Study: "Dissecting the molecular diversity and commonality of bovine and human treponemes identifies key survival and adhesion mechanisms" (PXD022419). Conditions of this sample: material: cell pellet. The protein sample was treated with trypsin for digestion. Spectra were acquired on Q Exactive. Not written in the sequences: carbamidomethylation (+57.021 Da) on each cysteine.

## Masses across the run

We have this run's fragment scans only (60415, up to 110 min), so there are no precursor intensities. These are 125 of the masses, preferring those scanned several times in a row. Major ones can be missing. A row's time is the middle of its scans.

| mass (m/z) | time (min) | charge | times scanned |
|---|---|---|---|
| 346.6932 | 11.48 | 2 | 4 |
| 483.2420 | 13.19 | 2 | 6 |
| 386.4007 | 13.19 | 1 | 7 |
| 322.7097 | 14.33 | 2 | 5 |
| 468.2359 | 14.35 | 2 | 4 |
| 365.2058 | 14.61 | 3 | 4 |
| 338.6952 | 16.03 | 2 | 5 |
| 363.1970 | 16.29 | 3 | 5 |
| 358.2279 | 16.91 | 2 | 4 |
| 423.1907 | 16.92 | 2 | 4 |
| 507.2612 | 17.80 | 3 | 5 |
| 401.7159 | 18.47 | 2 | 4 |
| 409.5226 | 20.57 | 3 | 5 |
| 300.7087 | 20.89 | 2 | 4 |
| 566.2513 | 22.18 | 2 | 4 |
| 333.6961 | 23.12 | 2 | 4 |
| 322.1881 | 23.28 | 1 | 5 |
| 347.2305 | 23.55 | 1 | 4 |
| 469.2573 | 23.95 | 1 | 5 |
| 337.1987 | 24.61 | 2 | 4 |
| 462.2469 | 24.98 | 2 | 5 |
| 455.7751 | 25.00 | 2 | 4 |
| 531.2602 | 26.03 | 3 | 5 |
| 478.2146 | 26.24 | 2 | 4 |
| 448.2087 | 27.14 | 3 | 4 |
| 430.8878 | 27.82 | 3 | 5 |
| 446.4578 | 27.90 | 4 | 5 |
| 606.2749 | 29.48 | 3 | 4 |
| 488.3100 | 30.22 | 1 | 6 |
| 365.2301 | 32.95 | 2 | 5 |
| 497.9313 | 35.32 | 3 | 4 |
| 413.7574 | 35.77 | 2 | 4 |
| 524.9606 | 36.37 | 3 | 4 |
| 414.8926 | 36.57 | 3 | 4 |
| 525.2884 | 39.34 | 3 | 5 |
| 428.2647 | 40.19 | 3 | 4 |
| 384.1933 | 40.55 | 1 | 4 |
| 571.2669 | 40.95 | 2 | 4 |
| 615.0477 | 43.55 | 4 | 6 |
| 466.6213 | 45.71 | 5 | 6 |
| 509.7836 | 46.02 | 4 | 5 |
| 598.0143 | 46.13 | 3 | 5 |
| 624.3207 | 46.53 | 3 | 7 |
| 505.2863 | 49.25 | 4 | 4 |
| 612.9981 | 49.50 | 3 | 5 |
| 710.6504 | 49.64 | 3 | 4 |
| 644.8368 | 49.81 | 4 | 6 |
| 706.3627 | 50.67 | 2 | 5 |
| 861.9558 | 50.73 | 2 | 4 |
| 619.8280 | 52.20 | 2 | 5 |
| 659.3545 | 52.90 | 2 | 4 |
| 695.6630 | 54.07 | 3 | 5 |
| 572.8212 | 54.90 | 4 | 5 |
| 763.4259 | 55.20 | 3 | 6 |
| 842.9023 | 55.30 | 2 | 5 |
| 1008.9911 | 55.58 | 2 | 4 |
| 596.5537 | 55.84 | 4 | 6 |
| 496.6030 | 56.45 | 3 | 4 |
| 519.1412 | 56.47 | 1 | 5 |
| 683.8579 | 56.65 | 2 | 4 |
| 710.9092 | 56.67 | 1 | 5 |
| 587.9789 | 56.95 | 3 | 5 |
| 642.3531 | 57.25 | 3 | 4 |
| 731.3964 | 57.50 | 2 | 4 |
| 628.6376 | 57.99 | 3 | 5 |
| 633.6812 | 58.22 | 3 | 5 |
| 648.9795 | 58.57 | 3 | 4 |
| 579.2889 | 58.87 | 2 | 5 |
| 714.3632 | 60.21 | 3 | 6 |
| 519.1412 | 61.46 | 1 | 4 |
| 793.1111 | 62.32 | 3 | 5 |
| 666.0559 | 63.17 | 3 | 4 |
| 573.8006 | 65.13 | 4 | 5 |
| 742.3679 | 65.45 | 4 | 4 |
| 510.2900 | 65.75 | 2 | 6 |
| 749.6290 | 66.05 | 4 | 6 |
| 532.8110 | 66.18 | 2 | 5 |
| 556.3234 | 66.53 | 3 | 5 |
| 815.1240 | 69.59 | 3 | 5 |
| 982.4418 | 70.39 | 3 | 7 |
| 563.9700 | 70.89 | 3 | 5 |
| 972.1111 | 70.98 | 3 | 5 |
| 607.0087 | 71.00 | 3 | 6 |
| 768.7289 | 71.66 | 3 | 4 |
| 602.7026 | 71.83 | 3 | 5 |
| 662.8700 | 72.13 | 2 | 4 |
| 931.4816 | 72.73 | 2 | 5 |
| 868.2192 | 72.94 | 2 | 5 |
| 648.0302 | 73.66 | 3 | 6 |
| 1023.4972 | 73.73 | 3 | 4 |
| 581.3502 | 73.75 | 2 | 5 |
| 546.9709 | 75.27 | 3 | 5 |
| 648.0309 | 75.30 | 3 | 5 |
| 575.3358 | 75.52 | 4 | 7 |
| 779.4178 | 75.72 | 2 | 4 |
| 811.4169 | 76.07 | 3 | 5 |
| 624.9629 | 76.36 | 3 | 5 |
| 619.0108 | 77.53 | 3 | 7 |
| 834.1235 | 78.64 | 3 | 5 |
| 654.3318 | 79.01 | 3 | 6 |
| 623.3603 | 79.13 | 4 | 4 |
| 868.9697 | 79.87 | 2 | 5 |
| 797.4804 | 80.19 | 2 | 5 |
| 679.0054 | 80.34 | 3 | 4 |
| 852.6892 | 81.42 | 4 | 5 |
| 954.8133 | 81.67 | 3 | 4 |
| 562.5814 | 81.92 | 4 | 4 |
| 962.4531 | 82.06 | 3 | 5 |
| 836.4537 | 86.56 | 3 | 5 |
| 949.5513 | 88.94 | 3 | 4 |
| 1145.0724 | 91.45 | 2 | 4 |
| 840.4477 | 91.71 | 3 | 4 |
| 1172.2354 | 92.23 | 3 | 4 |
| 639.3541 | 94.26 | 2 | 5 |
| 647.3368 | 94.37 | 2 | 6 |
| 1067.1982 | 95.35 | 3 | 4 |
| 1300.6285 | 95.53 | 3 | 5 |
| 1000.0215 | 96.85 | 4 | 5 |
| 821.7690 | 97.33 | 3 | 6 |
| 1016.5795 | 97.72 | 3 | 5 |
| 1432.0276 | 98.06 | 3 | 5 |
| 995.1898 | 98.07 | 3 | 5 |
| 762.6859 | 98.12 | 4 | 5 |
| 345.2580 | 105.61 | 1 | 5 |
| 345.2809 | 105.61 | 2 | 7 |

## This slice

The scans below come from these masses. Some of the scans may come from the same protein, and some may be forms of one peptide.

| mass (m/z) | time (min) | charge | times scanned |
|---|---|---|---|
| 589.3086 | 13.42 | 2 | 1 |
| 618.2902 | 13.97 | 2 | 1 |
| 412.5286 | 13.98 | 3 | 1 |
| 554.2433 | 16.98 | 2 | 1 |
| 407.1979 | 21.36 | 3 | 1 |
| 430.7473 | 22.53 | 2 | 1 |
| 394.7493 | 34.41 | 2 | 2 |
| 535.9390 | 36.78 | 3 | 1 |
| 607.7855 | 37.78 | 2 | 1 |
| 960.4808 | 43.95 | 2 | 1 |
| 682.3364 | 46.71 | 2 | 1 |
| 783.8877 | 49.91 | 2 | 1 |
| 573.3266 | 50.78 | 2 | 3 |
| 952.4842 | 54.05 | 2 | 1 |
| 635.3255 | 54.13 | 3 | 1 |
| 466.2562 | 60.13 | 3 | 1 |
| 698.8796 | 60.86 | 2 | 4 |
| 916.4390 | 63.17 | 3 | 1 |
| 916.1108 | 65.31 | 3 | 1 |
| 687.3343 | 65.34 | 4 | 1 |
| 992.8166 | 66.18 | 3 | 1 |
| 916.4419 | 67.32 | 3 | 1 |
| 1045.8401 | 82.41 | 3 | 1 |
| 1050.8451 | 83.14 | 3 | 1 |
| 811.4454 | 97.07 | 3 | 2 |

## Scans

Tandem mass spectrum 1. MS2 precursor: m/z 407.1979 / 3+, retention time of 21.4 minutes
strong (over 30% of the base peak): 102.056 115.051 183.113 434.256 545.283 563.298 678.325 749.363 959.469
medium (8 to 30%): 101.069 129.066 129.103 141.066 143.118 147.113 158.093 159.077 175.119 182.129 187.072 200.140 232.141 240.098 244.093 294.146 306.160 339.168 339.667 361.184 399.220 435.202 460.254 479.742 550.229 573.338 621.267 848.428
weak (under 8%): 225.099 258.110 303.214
Plausible peptides:
- GGEQVADEMRK (confident)
Fragment assignments: immonium E 102.056, b2 115.051, y1-H2O 129.103, y1 147.113, int(GE-CO) 159.077, int(GE) 187.072, int(EQ-H2O) 240.098, b3 244.093, int(EQ) 258.110, y2 303.214, y5(2+) 339.667, y3 434.256, y8-H2O(2+) 479.742, y4-H2O 545.283, y4 563.298, y5 678.325, y6 749.363, y7 848.428, y8-NH3 959.469

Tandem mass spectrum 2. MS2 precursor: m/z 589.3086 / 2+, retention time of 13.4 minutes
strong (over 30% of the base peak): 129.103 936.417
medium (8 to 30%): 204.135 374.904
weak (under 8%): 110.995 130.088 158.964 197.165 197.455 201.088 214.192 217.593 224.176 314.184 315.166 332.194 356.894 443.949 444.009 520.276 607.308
Plausible peptides:
- KLAEESSTQGK (confident)
Fragment assignments: y1-H2O 129.103, y1-NH3 130.088, y2 204.135, a2 214.192, b2-H2O 224.176, y3-H2O 314.184, y3-NH3 315.166, y3 332.194, y5 520.276, y6 607.308, y9 936.417

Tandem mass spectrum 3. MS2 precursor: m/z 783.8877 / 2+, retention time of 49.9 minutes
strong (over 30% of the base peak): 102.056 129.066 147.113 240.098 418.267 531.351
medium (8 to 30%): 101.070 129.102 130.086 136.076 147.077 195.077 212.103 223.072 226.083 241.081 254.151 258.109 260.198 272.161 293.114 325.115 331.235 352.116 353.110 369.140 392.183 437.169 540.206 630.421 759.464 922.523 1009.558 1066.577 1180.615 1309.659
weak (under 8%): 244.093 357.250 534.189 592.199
Plausible peptides:
- EQENGSYEVLSAIK (confident)
Fragment assignments: immonium Q 101.070, a1 102.056, y1-H2O 129.102, y1-NH3 130.086, immonium Y 136.076, y1 147.113, int(EN-H2O) 226.083, b2-H2O 240.098, b2-NH3 241.081, int(EN) 244.093, int(LSA-H2O) 254.151, b2 258.109, y2 260.198, int(LSA) 272.161, int(YE) 293.114, y3 331.235, b3-H2O 369.140, int(YEV) 392.183, y4 418.267, int(GSYE) 437.169, y5 531.351, b5-H2O 540.206, y6 630.421, y7 759.464, y8 922.523, y9 1009.558, y10 1066.577, y11 1180.615, y12 1309.659

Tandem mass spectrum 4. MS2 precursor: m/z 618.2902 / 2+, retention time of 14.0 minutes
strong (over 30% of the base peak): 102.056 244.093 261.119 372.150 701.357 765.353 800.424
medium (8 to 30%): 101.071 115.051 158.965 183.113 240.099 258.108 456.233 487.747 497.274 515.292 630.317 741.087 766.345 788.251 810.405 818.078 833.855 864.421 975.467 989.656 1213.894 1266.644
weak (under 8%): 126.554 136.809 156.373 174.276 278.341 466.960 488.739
Against scan 1, the neutral mass is about 15.99 Da heavier. The peaks in common include scan 1's b2 and b3. Moved by the same mass: scan 1's y6 to 765.353, y7 to 864.421.
Plausible peptides:
- GGEQVADEM(+15.99)RK (probable)
Fragment assignments: immonium Q 101.071, immonium E 102.056, b2 115.051, b3 244.093, b4 372.150, y4-CH4SO 515.292, y5-CH4SO 630.317, y6-CH4SO 701.357, y6 765.353, y7-CH4SO 800.424, y7 864.421

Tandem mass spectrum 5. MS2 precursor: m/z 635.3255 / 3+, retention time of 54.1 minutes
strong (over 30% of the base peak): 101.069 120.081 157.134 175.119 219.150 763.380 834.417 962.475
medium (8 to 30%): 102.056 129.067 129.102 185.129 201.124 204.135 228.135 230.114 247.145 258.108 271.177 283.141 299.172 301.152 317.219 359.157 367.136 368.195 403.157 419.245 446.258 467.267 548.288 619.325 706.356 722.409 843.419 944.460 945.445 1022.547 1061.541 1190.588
Plausible peptides:
- AINSVTQEVQAGSAEMLR (confident)
Fragment assignments: immonium E 102.056, int(AG) 129.067, a2 157.134, y1 175.119, b2 185.129, int(VT) 201.124, int(IN) 228.135, int(TQ) 230.114, int(QE) 258.108, a3 271.177, int(NSV-H2O) 283.141, b3 299.172, int(NSV) 301.152, int(TQE) 359.157, b4-H2O 368.195, y3 419.245, b5-H2O 467.267, y4 548.288, y5 619.325, y6 706.356, y7 763.380, y8 834.417, b8 843.419, y9-H2O 944.460, y9-NH3 945.445, y9 962.475, y10 1061.541, y11 1190.588

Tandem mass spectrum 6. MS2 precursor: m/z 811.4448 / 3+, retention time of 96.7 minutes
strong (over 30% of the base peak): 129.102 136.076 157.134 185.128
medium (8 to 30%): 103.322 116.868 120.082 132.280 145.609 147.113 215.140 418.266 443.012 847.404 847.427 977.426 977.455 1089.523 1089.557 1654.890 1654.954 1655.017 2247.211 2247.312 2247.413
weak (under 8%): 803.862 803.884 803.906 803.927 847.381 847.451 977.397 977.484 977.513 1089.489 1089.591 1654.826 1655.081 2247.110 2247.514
Plausible peptides: none found

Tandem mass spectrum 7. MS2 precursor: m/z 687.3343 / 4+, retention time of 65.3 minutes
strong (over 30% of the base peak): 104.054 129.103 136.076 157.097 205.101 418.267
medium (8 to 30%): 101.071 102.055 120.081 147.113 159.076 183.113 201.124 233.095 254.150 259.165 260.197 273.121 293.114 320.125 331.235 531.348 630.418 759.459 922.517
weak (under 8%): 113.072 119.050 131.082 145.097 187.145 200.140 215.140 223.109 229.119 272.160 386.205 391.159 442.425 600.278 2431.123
Compared with scan 3, this peptide measures about 1179.55 Da heavier. Shared peaks include scan 3's y1, y2, y3, y4, y5, y6, y7 and y8.
Plausible peptides:
- TMSANLMTAMKEQENGSYEVLSAIK (probable)
Fragment assignments: immonium Q 101.071, immonium E 102.055, immonium M 104.054, y1-H2O 129.103, int(SA-CO) 131.082, immonium Y 136.076, y1 147.113, int(SA) 159.076, y4-NH3(2+) 201.124, a2 205.101, int(EV) 229.119, b2 233.095, int(LSA-H2O) 254.150, y2 260.197, int(LSA) 272.160, int(SAN) 273.121, int(YE) 293.114, b3 320.125, y3 331.235, int(KEQ) 386.205, b4 391.159, y4 418.267, y5 531.348, b6-H2O 600.278, y6 630.418, y7 759.459, y8 922.517

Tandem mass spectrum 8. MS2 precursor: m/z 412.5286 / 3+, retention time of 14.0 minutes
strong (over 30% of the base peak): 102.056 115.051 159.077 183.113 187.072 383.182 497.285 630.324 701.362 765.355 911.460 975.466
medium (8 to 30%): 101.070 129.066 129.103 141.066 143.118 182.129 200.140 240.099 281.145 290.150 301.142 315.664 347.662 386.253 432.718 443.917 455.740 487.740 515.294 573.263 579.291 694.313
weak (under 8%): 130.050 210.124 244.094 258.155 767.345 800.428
Same neutral mass as scan 4, at another charge and at about the same time. Shared peaks include that scan's b2, b3 and y6.
Plausible peptides:
- GGEQVADEM(+15.99)RK (confident)
Fragment assignments: immonium Q 101.070, immonium E 102.056, b2 115.051, y1-H2O 129.103, b3 244.094, y4-H2O(2+) 281.145, y4(2+) 290.150, y5-CH4SO(2+) 315.664, y5(2+) 347.662, y6(2+) 383.182, y3-CH4SO 386.253, y7(2+) 432.718, y8-H2O(2+) 487.740, y4-CH4SO 515.294, y4 579.291, y5-CH4SO 630.324, y5 694.313, y6-CH4SO 701.362, y6 765.355, y7-CH4SO 800.428, y8-NH3 975.466

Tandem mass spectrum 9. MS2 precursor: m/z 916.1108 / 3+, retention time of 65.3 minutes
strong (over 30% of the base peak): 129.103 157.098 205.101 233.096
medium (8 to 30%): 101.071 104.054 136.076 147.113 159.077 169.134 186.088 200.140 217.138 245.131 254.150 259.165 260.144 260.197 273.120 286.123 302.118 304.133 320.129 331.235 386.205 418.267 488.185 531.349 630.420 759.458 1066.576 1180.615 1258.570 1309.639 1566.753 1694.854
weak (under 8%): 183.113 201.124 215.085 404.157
The same neutral mass as scan 7, at another charge and at about the same time. Recurring here: that scan's b3, y1, y2, y3, y4, y5, y6 and y7.
Plausible peptides:
- TMSANLMTAMKEQENGSYEVLSAIK (confident)
Fragment assignments: immonium Q 101.071, immonium M 104.054, y1-H2O 129.103, immonium Y 136.076, y1 147.113, int(SA) 159.077, int(AN) 186.088, y4-NH3(2+) 201.124, a2 205.101, b2-H2O 215.085, int(LM-CO) 217.138, b2 233.096, int(LM) 245.131, int(MK) 260.144, y2 260.197, int(SAN) 273.120, int(MTA-H2O) 286.123, b3-H2O 302.118, int(MTA) 304.133, b3 320.129, y3 331.235, int(KEQ) 386.205, int(MSAN) 404.157, y4 418.267, b5-NH3 488.185, y5 531.349, y6 630.420, y7 759.458, y10 1066.576, y11 1180.615, y14 1566.753, y15 1694.854

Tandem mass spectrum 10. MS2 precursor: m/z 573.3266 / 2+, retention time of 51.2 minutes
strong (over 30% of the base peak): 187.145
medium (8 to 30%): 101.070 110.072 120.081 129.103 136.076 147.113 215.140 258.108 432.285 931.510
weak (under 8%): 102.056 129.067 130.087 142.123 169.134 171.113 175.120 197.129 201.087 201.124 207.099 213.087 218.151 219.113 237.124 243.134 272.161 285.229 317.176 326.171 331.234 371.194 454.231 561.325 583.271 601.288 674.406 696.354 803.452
Plausible peptides:
- TLGAEIETLAK (confident)
Fragment assignments: int(GA-CO) 101.070, immonium E 102.056, int(GA) 129.067, y1-H2O 129.103, y1-NH3 130.087, y1 147.113, int(LG) 171.113, a2 187.145, b2-H2O 197.129, int(AE) 201.087, y2-NH3 201.124, b2 215.140, y2 218.151, int(EI) 243.134, int(GAE) 258.108, b3 272.161, y3 331.234, int(LGAE) 371.194, y4 432.285, b5-H2O 454.231, y5 561.325, y6 674.406, b7-H2O 696.354, y7 803.452, y9 931.510

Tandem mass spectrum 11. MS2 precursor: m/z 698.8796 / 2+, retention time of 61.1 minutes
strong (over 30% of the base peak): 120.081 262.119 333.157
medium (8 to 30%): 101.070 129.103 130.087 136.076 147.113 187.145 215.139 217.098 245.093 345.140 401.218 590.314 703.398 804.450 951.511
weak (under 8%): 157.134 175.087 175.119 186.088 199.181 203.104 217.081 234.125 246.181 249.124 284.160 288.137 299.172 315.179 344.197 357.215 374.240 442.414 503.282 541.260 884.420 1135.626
Plausible peptides:
- FNAIFTLSEQVK (confident)
Fragment assignments: immonium Q 101.070, immonium F 120.081, y1-H2O 129.103, y1-NH3 130.087, y1 147.113, int(NA) 186.088, int(TL-CO) 187.145, int(TL) 215.139, int(SE) 217.081, a2 234.125, b2-NH3 245.093, y2 246.181, int(FT) 249.124, b2 262.119, int(NAI) 299.172, b3 333.157, int(SEQ) 345.140, y3-NH3 357.215, y3 374.240, y4 503.282, y5 590.314, y6 703.398, y7 804.450, y8 951.511, y10 1135.626

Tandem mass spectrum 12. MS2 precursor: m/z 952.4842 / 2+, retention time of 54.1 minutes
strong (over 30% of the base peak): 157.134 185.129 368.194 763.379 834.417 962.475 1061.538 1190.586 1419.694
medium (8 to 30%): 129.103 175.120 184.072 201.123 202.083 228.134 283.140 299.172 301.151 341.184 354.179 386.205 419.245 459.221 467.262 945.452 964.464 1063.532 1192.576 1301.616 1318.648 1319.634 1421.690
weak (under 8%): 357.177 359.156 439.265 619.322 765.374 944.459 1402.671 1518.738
Same neutral mass as scan 5, in a different charge state and at about the same time. The peaks in common include that scan's y1, y3, y5, y7, y8, y9, y10 and y11.
Plausible peptides:
- AINSVTQEVQAGSAEMLR (confident)
Fragment assignments: a2 157.134, y1 175.120, int(NS-H2O) 184.072, b2 185.129, int(VT) 201.123, int(NS) 202.083, int(IN) 228.134, int(NSV-H2O) 283.140, b3 299.172, int(NSV) 301.151, int(QEV) 357.177, int(TQE) 359.156, b4-H2O 368.194, b4 386.205, y3 419.245, b5-H2O 467.262, y5 619.322, y7 763.379, y8 834.417, y9-H2O 944.459, y9-NH3 945.452, y9 962.475, y10 1061.538, y11 1190.586, y12-NH3 1301.616, y12 1318.648, y13-NH3 1402.671, y13 1419.694

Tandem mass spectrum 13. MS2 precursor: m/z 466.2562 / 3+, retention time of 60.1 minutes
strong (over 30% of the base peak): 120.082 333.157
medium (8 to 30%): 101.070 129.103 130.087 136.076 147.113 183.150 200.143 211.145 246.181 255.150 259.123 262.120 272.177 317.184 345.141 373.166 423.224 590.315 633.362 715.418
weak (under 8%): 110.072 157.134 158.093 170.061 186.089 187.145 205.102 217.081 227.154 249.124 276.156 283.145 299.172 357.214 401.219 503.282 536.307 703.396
The same neutral mass as scan 11, at another charge. The peaks in common include scan 11's b2, b3, y1, y2, y4, y5 and y6.
Plausible peptides:
- FNAIFTLSEQVK (confident)
Fragment assignments: immonium Q 101.070, immonium F 120.082, y1-H2O 129.103, y1-NH3 130.087, y1 147.113, int(NA-CO) 158.093, int(NA) 186.089, int(SE) 217.081, y2 246.181, int(FT) 249.124, b2 262.120, int(NAI) 299.172, b3 333.157, int(SEQ) 345.141, y3-NH3 357.214, y4 503.282, y5 590.315, y6 703.396

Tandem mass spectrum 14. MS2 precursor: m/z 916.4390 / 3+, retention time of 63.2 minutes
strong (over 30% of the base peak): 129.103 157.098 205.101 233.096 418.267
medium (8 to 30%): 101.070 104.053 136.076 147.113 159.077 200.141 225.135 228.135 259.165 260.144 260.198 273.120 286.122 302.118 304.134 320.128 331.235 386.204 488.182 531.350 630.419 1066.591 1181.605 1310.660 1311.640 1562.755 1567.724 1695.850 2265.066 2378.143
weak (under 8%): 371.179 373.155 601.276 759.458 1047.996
Relative to scan 9, the neutral mass is about 0.98 Da heavier. Shared peaks include scan 9's y1, y2, y3, y4, y5, y6, y7 and y10. Shifted by that mass: that scan's y11 to 1181.605, y15 to 1695.850.
Plausible peptides:
- TMSANLMTAMKEQEN(+0.98)GSYEVLSAIK (confident)
Fragment assignments: immonium Q 101.070, immonium M 104.053, y1-H2O 129.103, immonium Y 136.076, y1 147.113, int(SA) 159.077, int(NL-CO) 200.141, a2 205.101, int(NL) 228.135, b2 233.096, int(MK) 260.144, y2 260.198, int(SAN) 273.120, int(MTA-H2O) 286.122, b3-H2O 302.118, int(MTA) 304.134, b3 320.128, y3 331.235, b4-H2O 373.155, int(KEQ) 386.204, y4 418.267, b5-NH3 488.182, y5 531.350, y6 630.419, y7 759.458, y10 1066.591, y11 1181.605, y12 1310.660, y15 1695.850

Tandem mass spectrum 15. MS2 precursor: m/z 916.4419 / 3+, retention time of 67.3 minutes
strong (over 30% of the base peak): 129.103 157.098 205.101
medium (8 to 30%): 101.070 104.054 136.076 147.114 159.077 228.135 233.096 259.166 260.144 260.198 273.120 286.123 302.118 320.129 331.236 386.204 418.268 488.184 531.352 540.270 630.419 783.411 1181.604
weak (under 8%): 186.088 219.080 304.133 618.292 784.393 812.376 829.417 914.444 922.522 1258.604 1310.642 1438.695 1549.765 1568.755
The same precursor as scan 14, but 4 min later. Recurring here: that scan's y1, y2, y3, y4, y5, y6, y11 and y12.
Plausible peptides:
- TMSANLMTAMKEQEN(+0.98)GSYEVLSAIK (probable)
Fragment assignments: immonium Q 101.070, immonium M 104.054, y1-H2O 129.103, immonium Y 136.076, y1 147.114, int(SA) 159.077, int(AN) 186.088, a2 205.101, int(MS) 219.080, int(NL) 228.135, b2 233.096, int(MK) 260.144, y2 260.198, int(SAN) 273.120, int(MTA-H2O) 286.123, b3-H2O 302.118, int(MTA) 304.133, b3 320.129, y3 331.236, int(KEQ) 386.204, y4 418.268, b5-NH3 488.184, y5 531.352, b6 618.292, y6 630.419, y14(2+) 784.393, y8 922.522, y11 1181.604, y12 1310.642, y13 1438.695, y14-H2O 1549.765

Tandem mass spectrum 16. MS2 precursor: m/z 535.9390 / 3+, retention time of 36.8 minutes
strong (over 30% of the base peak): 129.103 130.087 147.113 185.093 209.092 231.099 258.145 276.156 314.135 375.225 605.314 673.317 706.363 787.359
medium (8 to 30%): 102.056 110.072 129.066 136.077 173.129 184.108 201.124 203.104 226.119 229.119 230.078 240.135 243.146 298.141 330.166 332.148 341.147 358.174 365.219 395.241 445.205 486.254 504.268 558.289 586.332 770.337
Plausible peptides:
- NKDSIDNLTTEVEK (confident)
Fragment assignments: immonium E 102.056, y1-H2O 129.103, y1-NH3 130.087, y1 147.113, int(SI-CO) 173.129, int(TT-H2O) 185.093, int(SI) 201.124, int(TT) 203.104, b2-NH3 226.119, int(ID) 229.119, int(DN) 230.078, int(TE) 231.099, b2 243.146, y2-H2O 258.145, y2 276.156, int(TTE-H2O) 314.135, int(TEV) 330.166, int(TTE) 332.148, b3-NH3 341.147, b3 358.174, y3 375.225, b4 445.205, y4-H2O 486.254, y4 504.268, b5 558.289, y5 605.314, b6 673.317, y6 706.363, b7-NH3 770.337, b7 787.359

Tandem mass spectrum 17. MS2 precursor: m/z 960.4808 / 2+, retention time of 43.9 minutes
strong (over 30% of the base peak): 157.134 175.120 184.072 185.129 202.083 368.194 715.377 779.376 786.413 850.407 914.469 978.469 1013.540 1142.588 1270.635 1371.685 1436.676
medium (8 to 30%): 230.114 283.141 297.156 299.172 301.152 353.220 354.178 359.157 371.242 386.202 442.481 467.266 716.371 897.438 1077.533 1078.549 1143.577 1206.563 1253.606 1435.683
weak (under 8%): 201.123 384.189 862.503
Against scan 5, this peptide measures about 15.99 Da heavier. Recurring here: that scan's b2, b3 and y1. Moved by the same mass: scan 5's y7 to 779.376, y8 to 850.407, y9 to 978.469, y10 to 1077.533, y11 to 1206.563.
Plausible peptides:
- AINSVTQEVQAGSAEM(+15.99)LR (confident)
Fragment assignments: a2 157.134, y1 175.120, b2 185.129, int(NSV-H2O) 283.141, b3 299.172, int(NSV) 301.152, int(TQE) 359.157, b4-H2O 368.194, y3-CH4SO 371.242, b4 386.202, b5-H2O 467.266, y7-CH4SO 715.377, y7 779.376, y8-CH4SO 786.413, y8 850.407, y9-CH4SO 914.469, y9 978.469, y10-CH4SO 1013.540, y10 1077.533, y11-CH4SO 1142.588, y11 1206.563, y12-CH4SO 1270.635, y13-CH4SO 1371.685, y13 1435.683, y13 13C 1436.676

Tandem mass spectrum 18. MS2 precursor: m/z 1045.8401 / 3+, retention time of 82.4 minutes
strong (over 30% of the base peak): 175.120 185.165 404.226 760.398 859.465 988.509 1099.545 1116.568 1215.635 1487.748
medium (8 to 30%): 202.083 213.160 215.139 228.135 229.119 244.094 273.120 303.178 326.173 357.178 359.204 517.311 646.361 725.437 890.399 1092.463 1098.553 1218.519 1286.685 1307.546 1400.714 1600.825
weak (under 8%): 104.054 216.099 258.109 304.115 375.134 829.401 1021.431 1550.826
Plausible peptides:
- VITDSMNEMASGAVQ(+0.98)ISNAVQEVNEITQR (likely)
- VITDSMNEMASGAVQISNAVQEVNEITQR isolated at M+1 (unlikely)
Fragment assignments, assuming the first: immonium M 104.054, y1 175.120, a2 185.165, int(SN) 202.083, b2 213.160, int(IT) 215.139, int(ASG) 216.099, int(VQ) 228.135, int(VQ(+0.98)) 229.119, int(NE) 244.094, int(QE) 258.109, int(SNA) 273.120, y2 303.178, int(TDS) 304.115, int(VQE) 357.178, int(MNE) 375.134, y3 404.226, y4 517.311, y6 760.398, y7 859.465, b8 890.399, y8 988.509, b9 1021.431, y9-H2O 1098.553, y9-NH3 1099.545, y9 1116.568, y10 1215.635, b12-H2O 1218.519, y11 1286.685, y12 1400.714, y13 1487.748, y14 1600.825

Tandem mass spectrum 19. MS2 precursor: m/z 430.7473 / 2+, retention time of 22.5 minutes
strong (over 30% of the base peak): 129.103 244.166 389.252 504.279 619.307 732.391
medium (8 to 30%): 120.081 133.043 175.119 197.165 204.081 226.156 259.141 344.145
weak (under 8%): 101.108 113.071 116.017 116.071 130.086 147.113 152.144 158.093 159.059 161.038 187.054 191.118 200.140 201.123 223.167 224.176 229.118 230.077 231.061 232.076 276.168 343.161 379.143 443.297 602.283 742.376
Plausible peptides:
- KLDDLTR (confident)
Fragment assignments: a1 101.108, y1-NH3 158.093, y1 175.119, int(LD-CO) 201.123, b2-H2O 224.176, int(LD) 229.118, int(DD) 231.061, y2-NH3 259.141, y2 276.168, int(LDD) 344.145, y3 389.252, y4 504.279, y5-NH3 602.283, y5 619.307, y6 732.391

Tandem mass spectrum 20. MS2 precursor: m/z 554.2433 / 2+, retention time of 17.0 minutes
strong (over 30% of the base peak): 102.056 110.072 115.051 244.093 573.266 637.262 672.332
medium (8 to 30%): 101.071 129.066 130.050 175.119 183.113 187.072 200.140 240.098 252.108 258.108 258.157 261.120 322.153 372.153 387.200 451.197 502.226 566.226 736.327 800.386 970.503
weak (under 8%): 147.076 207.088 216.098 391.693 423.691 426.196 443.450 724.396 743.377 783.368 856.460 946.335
Compared with scan 8, this peptide measures about 128.09 Da lighter. Shared peaks include that scan's b2 and b3. Moved by the same mass: scan 8's y4 to 451.197 (y3 here), y5 to 566.226 (y4 here), y6 to 637.262 (y5 here).
Plausible peptides:
- GGEQVADEM(+15.99)R (confident)
Fragment assignments: immonium Q 101.071, immonium E 102.056, b2 115.051, y1 175.119, a3 216.098, b3 244.093, y2-CH4SO 258.157, y2 322.153, b4 372.153, y3-CH4SO 387.200, y7-H2O(2+) 423.691, y3 451.197, y4-CH4SO 502.226, y4 566.226, y5-CH4SO 573.266, y5 637.262, y6-CH4SO 672.332, y6 736.327, y7-CH4SO 800.386

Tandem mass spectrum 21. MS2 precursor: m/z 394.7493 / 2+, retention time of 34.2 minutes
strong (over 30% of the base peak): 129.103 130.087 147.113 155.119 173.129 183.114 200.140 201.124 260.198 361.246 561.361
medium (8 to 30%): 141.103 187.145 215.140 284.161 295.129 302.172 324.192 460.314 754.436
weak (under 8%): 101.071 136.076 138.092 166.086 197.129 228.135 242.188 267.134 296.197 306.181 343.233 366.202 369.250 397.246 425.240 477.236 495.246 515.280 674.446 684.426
Plausible peptides:
- NITVTLK (confident)
Fragment assignments: y1-H2O 129.103, y1-NH3 130.087, y1 147.113, int(TV-CO) 173.129, int(TV-H2O) 183.114, int(IT-CO) 187.145, int(IT-H2O) 197.129, a2 200.140, int(TV) 201.124, int(IT) 215.140, b2 228.135, y2-H2O 242.188, y2 260.198, int(TVT-H2O) 284.161, int(TVT) 302.172, y3-H2O 343.233, y3 361.246, y4 460.314, y5 561.361, y6 674.446

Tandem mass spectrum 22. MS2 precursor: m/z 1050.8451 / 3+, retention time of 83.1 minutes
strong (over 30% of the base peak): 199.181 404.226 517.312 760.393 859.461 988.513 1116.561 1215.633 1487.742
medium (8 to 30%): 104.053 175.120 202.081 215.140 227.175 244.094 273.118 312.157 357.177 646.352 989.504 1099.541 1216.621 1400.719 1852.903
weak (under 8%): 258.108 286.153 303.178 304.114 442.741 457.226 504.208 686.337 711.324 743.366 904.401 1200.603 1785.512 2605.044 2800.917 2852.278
Plausible peptides:
- VITDSMNEM(+15.99)ASGAVQISNAVQEVNEITQR (possible)
- VITDSM(+15.99)NEMASGAVQISNAVQEVNEITQR (possible)
Fragment assignments, assuming the first: immonium M 104.053, y1 175.120, int(SN) 202.081, int(IT) 215.140, int(NE) 244.094, int(QE) 258.108, int(SNA) 273.118, y2-NH3 286.153, y2 303.178, int(TDS) 304.114, int(VQE) 357.177, y3 404.226, y4 517.312, y5 646.352, y6-NH3 743.366, y6 760.393, y7 859.461, y8 988.513, y9-NH3 1099.541, y9 1116.561, y10 1215.633, y12 1400.719, y13 1487.742

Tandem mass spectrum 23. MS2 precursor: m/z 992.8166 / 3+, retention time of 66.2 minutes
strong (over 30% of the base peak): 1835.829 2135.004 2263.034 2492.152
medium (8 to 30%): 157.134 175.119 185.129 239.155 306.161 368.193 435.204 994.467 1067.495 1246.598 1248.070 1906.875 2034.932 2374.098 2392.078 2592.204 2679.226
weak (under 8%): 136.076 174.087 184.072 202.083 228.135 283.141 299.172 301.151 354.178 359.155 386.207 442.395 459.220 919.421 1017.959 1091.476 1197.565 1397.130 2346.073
Against scan 5, this peptide measures about 1072.47 Da heavier. Shared peaks include that scan's b2, b3 and y1. Shifted by that mass: that scan's y7 to 1835.829 (y17 here), y8 to 1906.875 (y18 here), y9 to 2034.932 (y19 here), y11 to 2263.034 (y21 here).
Plausible peptides:
- AINSVTQEVQAGSAEMLRGGEQVADEMR (probable)
Fragment assignments: a2 157.134, int(NS-CO) 174.087, y1 175.119, int(NS-H2O) 184.072, b2 185.129, int(NS) 202.083, int(IN) 228.135, int(NSV-H2O) 283.141, b3 299.172, int(NSV) 301.151, y2 306.161, int(TQE) 359.155, b4-H2O 368.193, b4 386.207, y3 435.204, y19(2+) 1017.959, y20(2+) 1067.495, y10 1091.476, y23(2+) 1246.598, y17 1835.829, y18 1906.875, y19 2034.932, y21 2263.034, y22-NH3 2374.098, y23 2492.152

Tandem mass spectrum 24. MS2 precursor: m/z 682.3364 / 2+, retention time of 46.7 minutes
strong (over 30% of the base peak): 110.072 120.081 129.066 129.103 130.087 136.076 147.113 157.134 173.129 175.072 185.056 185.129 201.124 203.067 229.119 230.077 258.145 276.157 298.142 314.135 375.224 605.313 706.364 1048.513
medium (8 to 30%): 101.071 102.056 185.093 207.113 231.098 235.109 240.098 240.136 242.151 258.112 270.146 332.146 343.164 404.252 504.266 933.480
Compared with scan 16, the neutral mass is about 242.14 Da lighter. Shared peaks include that scan's y1, y2, y3, y4, y5 and y6. Shifted by that mass: that scan's b4 to 203.067 (b2 here).
Plausible peptides:
- DSIDNLTTEVEK (confident)
Fragment assignments: immonium E 102.056, y1-H2O 129.103, y1-NH3 130.087, y1 147.113, int(SI-CO) 173.129, a2 175.072, b2-H2O 185.056, int(SI) 201.124, b2 203.067, int(ID) 229.119, int(DN) 230.077, int(TE) 231.098, y2-H2O 258.145, y2 276.157, b3-H2O 298.142, int(TTE-H2O) 314.135, int(TTE) 332.146, int(IDN) 343.164, y3 375.224, y4 504.266, y5 605.313, y6 706.364, y8 933.480, y9 1048.513

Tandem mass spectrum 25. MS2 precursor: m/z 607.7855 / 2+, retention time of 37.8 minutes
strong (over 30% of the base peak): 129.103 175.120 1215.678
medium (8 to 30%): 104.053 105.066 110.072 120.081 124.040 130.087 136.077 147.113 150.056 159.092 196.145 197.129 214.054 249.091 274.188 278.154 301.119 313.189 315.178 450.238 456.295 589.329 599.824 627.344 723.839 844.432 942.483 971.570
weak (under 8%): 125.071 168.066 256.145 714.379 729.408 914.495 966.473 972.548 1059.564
Plausible peptides:
- TM(+15.99)SANLMTAMK (probable)
Fragment assignments: immonium M 104.053, y1-H2O 129.103, y1-NH3 130.087, y1 147.113, b2 249.091, y2 278.154, y4 450.238, y9 966.473
Apparently also in the isolation window: RLEIDSVEVR (2+), giving y1 175.120, y2 274.188, y5 589.329, b5 627.344, b6 714.379, y9 1059.564

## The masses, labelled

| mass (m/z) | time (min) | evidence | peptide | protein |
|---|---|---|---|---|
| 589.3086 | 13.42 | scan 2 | KLAEESSTQGK | Methyl-accepting chemotaxis protein (A0AAE6IRK4) |
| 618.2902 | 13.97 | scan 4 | GGEQVADEM(+15.99)RK | Methyl-accepting chemotaxis protein (A0AAE6IRK4) |
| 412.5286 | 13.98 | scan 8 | GGEQVADEM(+15.99)RK | Methyl-accepting chemotaxis protein (A0AAE6IRK4) |
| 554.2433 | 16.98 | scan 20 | GGEQVADEM(+15.99)R | Methyl-accepting chemotaxis protein (A0AAE6IRK4) |
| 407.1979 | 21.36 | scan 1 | GGEQVADEMRK | Methyl-accepting chemotaxis protein (A0AAE6IRK4) |
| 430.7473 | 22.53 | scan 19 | KLDDLTR | Methyl-accepting chemotaxis protein (A0AAE6IRK4) |
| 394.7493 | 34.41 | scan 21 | NITVTLK | Methyl-accepting chemotaxis protein (A0AAE6IRK4) |
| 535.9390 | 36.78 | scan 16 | NKDSIDNLTTEVEK | Methyl-accepting chemotaxis protein (A0AAE6IRK4) |
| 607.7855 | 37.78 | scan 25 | TM(+15.99)SANLMTAMK | Methyl-accepting chemotaxis protein (A0AAE6IRK4) |
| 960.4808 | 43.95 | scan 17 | AINSVTQEVQAGSAEM(+15.99)LR | Methyl-accepting chemotaxis protein (A0AAE6IRK4) |
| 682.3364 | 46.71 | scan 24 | DSIDNLTTEVEK | Methyl-accepting chemotaxis protein (A0AAE6IRK4) |
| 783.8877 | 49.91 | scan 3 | EQENGSYEVLSAIK | Methyl-accepting chemotaxis protein (A0AAE6IRK4) |
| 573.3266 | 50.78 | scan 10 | TLGAEIETLAK | Methyl-accepting chemotaxis protein (A0AAE6IRK4) |
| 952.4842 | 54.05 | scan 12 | AINSVTQEVQAGSAEMLR | Methyl-accepting chemotaxis protein (A0AAE6IRK4) |
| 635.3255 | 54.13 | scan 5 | AINSVTQEVQAGSAEMLR | Methyl-accepting chemotaxis protein (A0AAE6IRK4) |
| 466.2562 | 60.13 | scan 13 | FNAIFTLSEQVK | Methyl-accepting chemotaxis protein (A0AAE6IRK4) |
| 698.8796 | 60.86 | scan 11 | FNAIFTLSEQVK | Methyl-accepting chemotaxis protein (A0AAE6IRK4) |
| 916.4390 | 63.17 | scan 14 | TMSANLMTAMKEQEN(+0.98)GSYEVLSAIK | Methyl-accepting chemotaxis protein (A0AAE6IRK4) |
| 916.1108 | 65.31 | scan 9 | TMSANLMTAMKEQENGSYEVLSAIK | Methyl-accepting chemotaxis protein (A0AAE6IRK4) |
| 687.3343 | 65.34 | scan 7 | TMSANLMTAMKEQENGSYEVLSAIK | Methyl-accepting chemotaxis protein (A0AAE6IRK4) |
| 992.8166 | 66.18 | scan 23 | AINSVTQEVQAGSAEMLRGGEQVADEMR | Methyl-accepting chemotaxis protein (A0AAE6IRK4) |
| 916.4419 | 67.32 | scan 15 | TMSANLMTAMKEQEN(+0.98)GSYEVLSAIK | Methyl-accepting chemotaxis protein (A0AAE6IRK4) |
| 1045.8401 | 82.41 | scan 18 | VITDSMNEMASGAVQ(+0.98)ISNAVQEVNEITQR (uncertain) | Methyl-accepting chemotaxis protein (A0AAE6IRK4) |
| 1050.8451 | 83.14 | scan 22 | VITDSMNEM(+15.99)ASGAVQISNAVQEVNEITQR (site uncertain) | Methyl-accepting chemotaxis protein (A0AAE6IRK4) |
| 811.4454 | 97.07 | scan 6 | unknown | - |

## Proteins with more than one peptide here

- Scans 1, 2, 3, 4, 5, 7, 8, 9, 10, 11, 12, 13, 14, 15, 16, 17, 18, 19, 20, 21, 22, 23, 24 and 25: 15 peptides of Methyl-accepting chemotaxis protein (FUT82_01155, A0AAE6IRK4, Treponema phagedenis). These scans cover residues 447-475 and 484-598 of its 601 residues.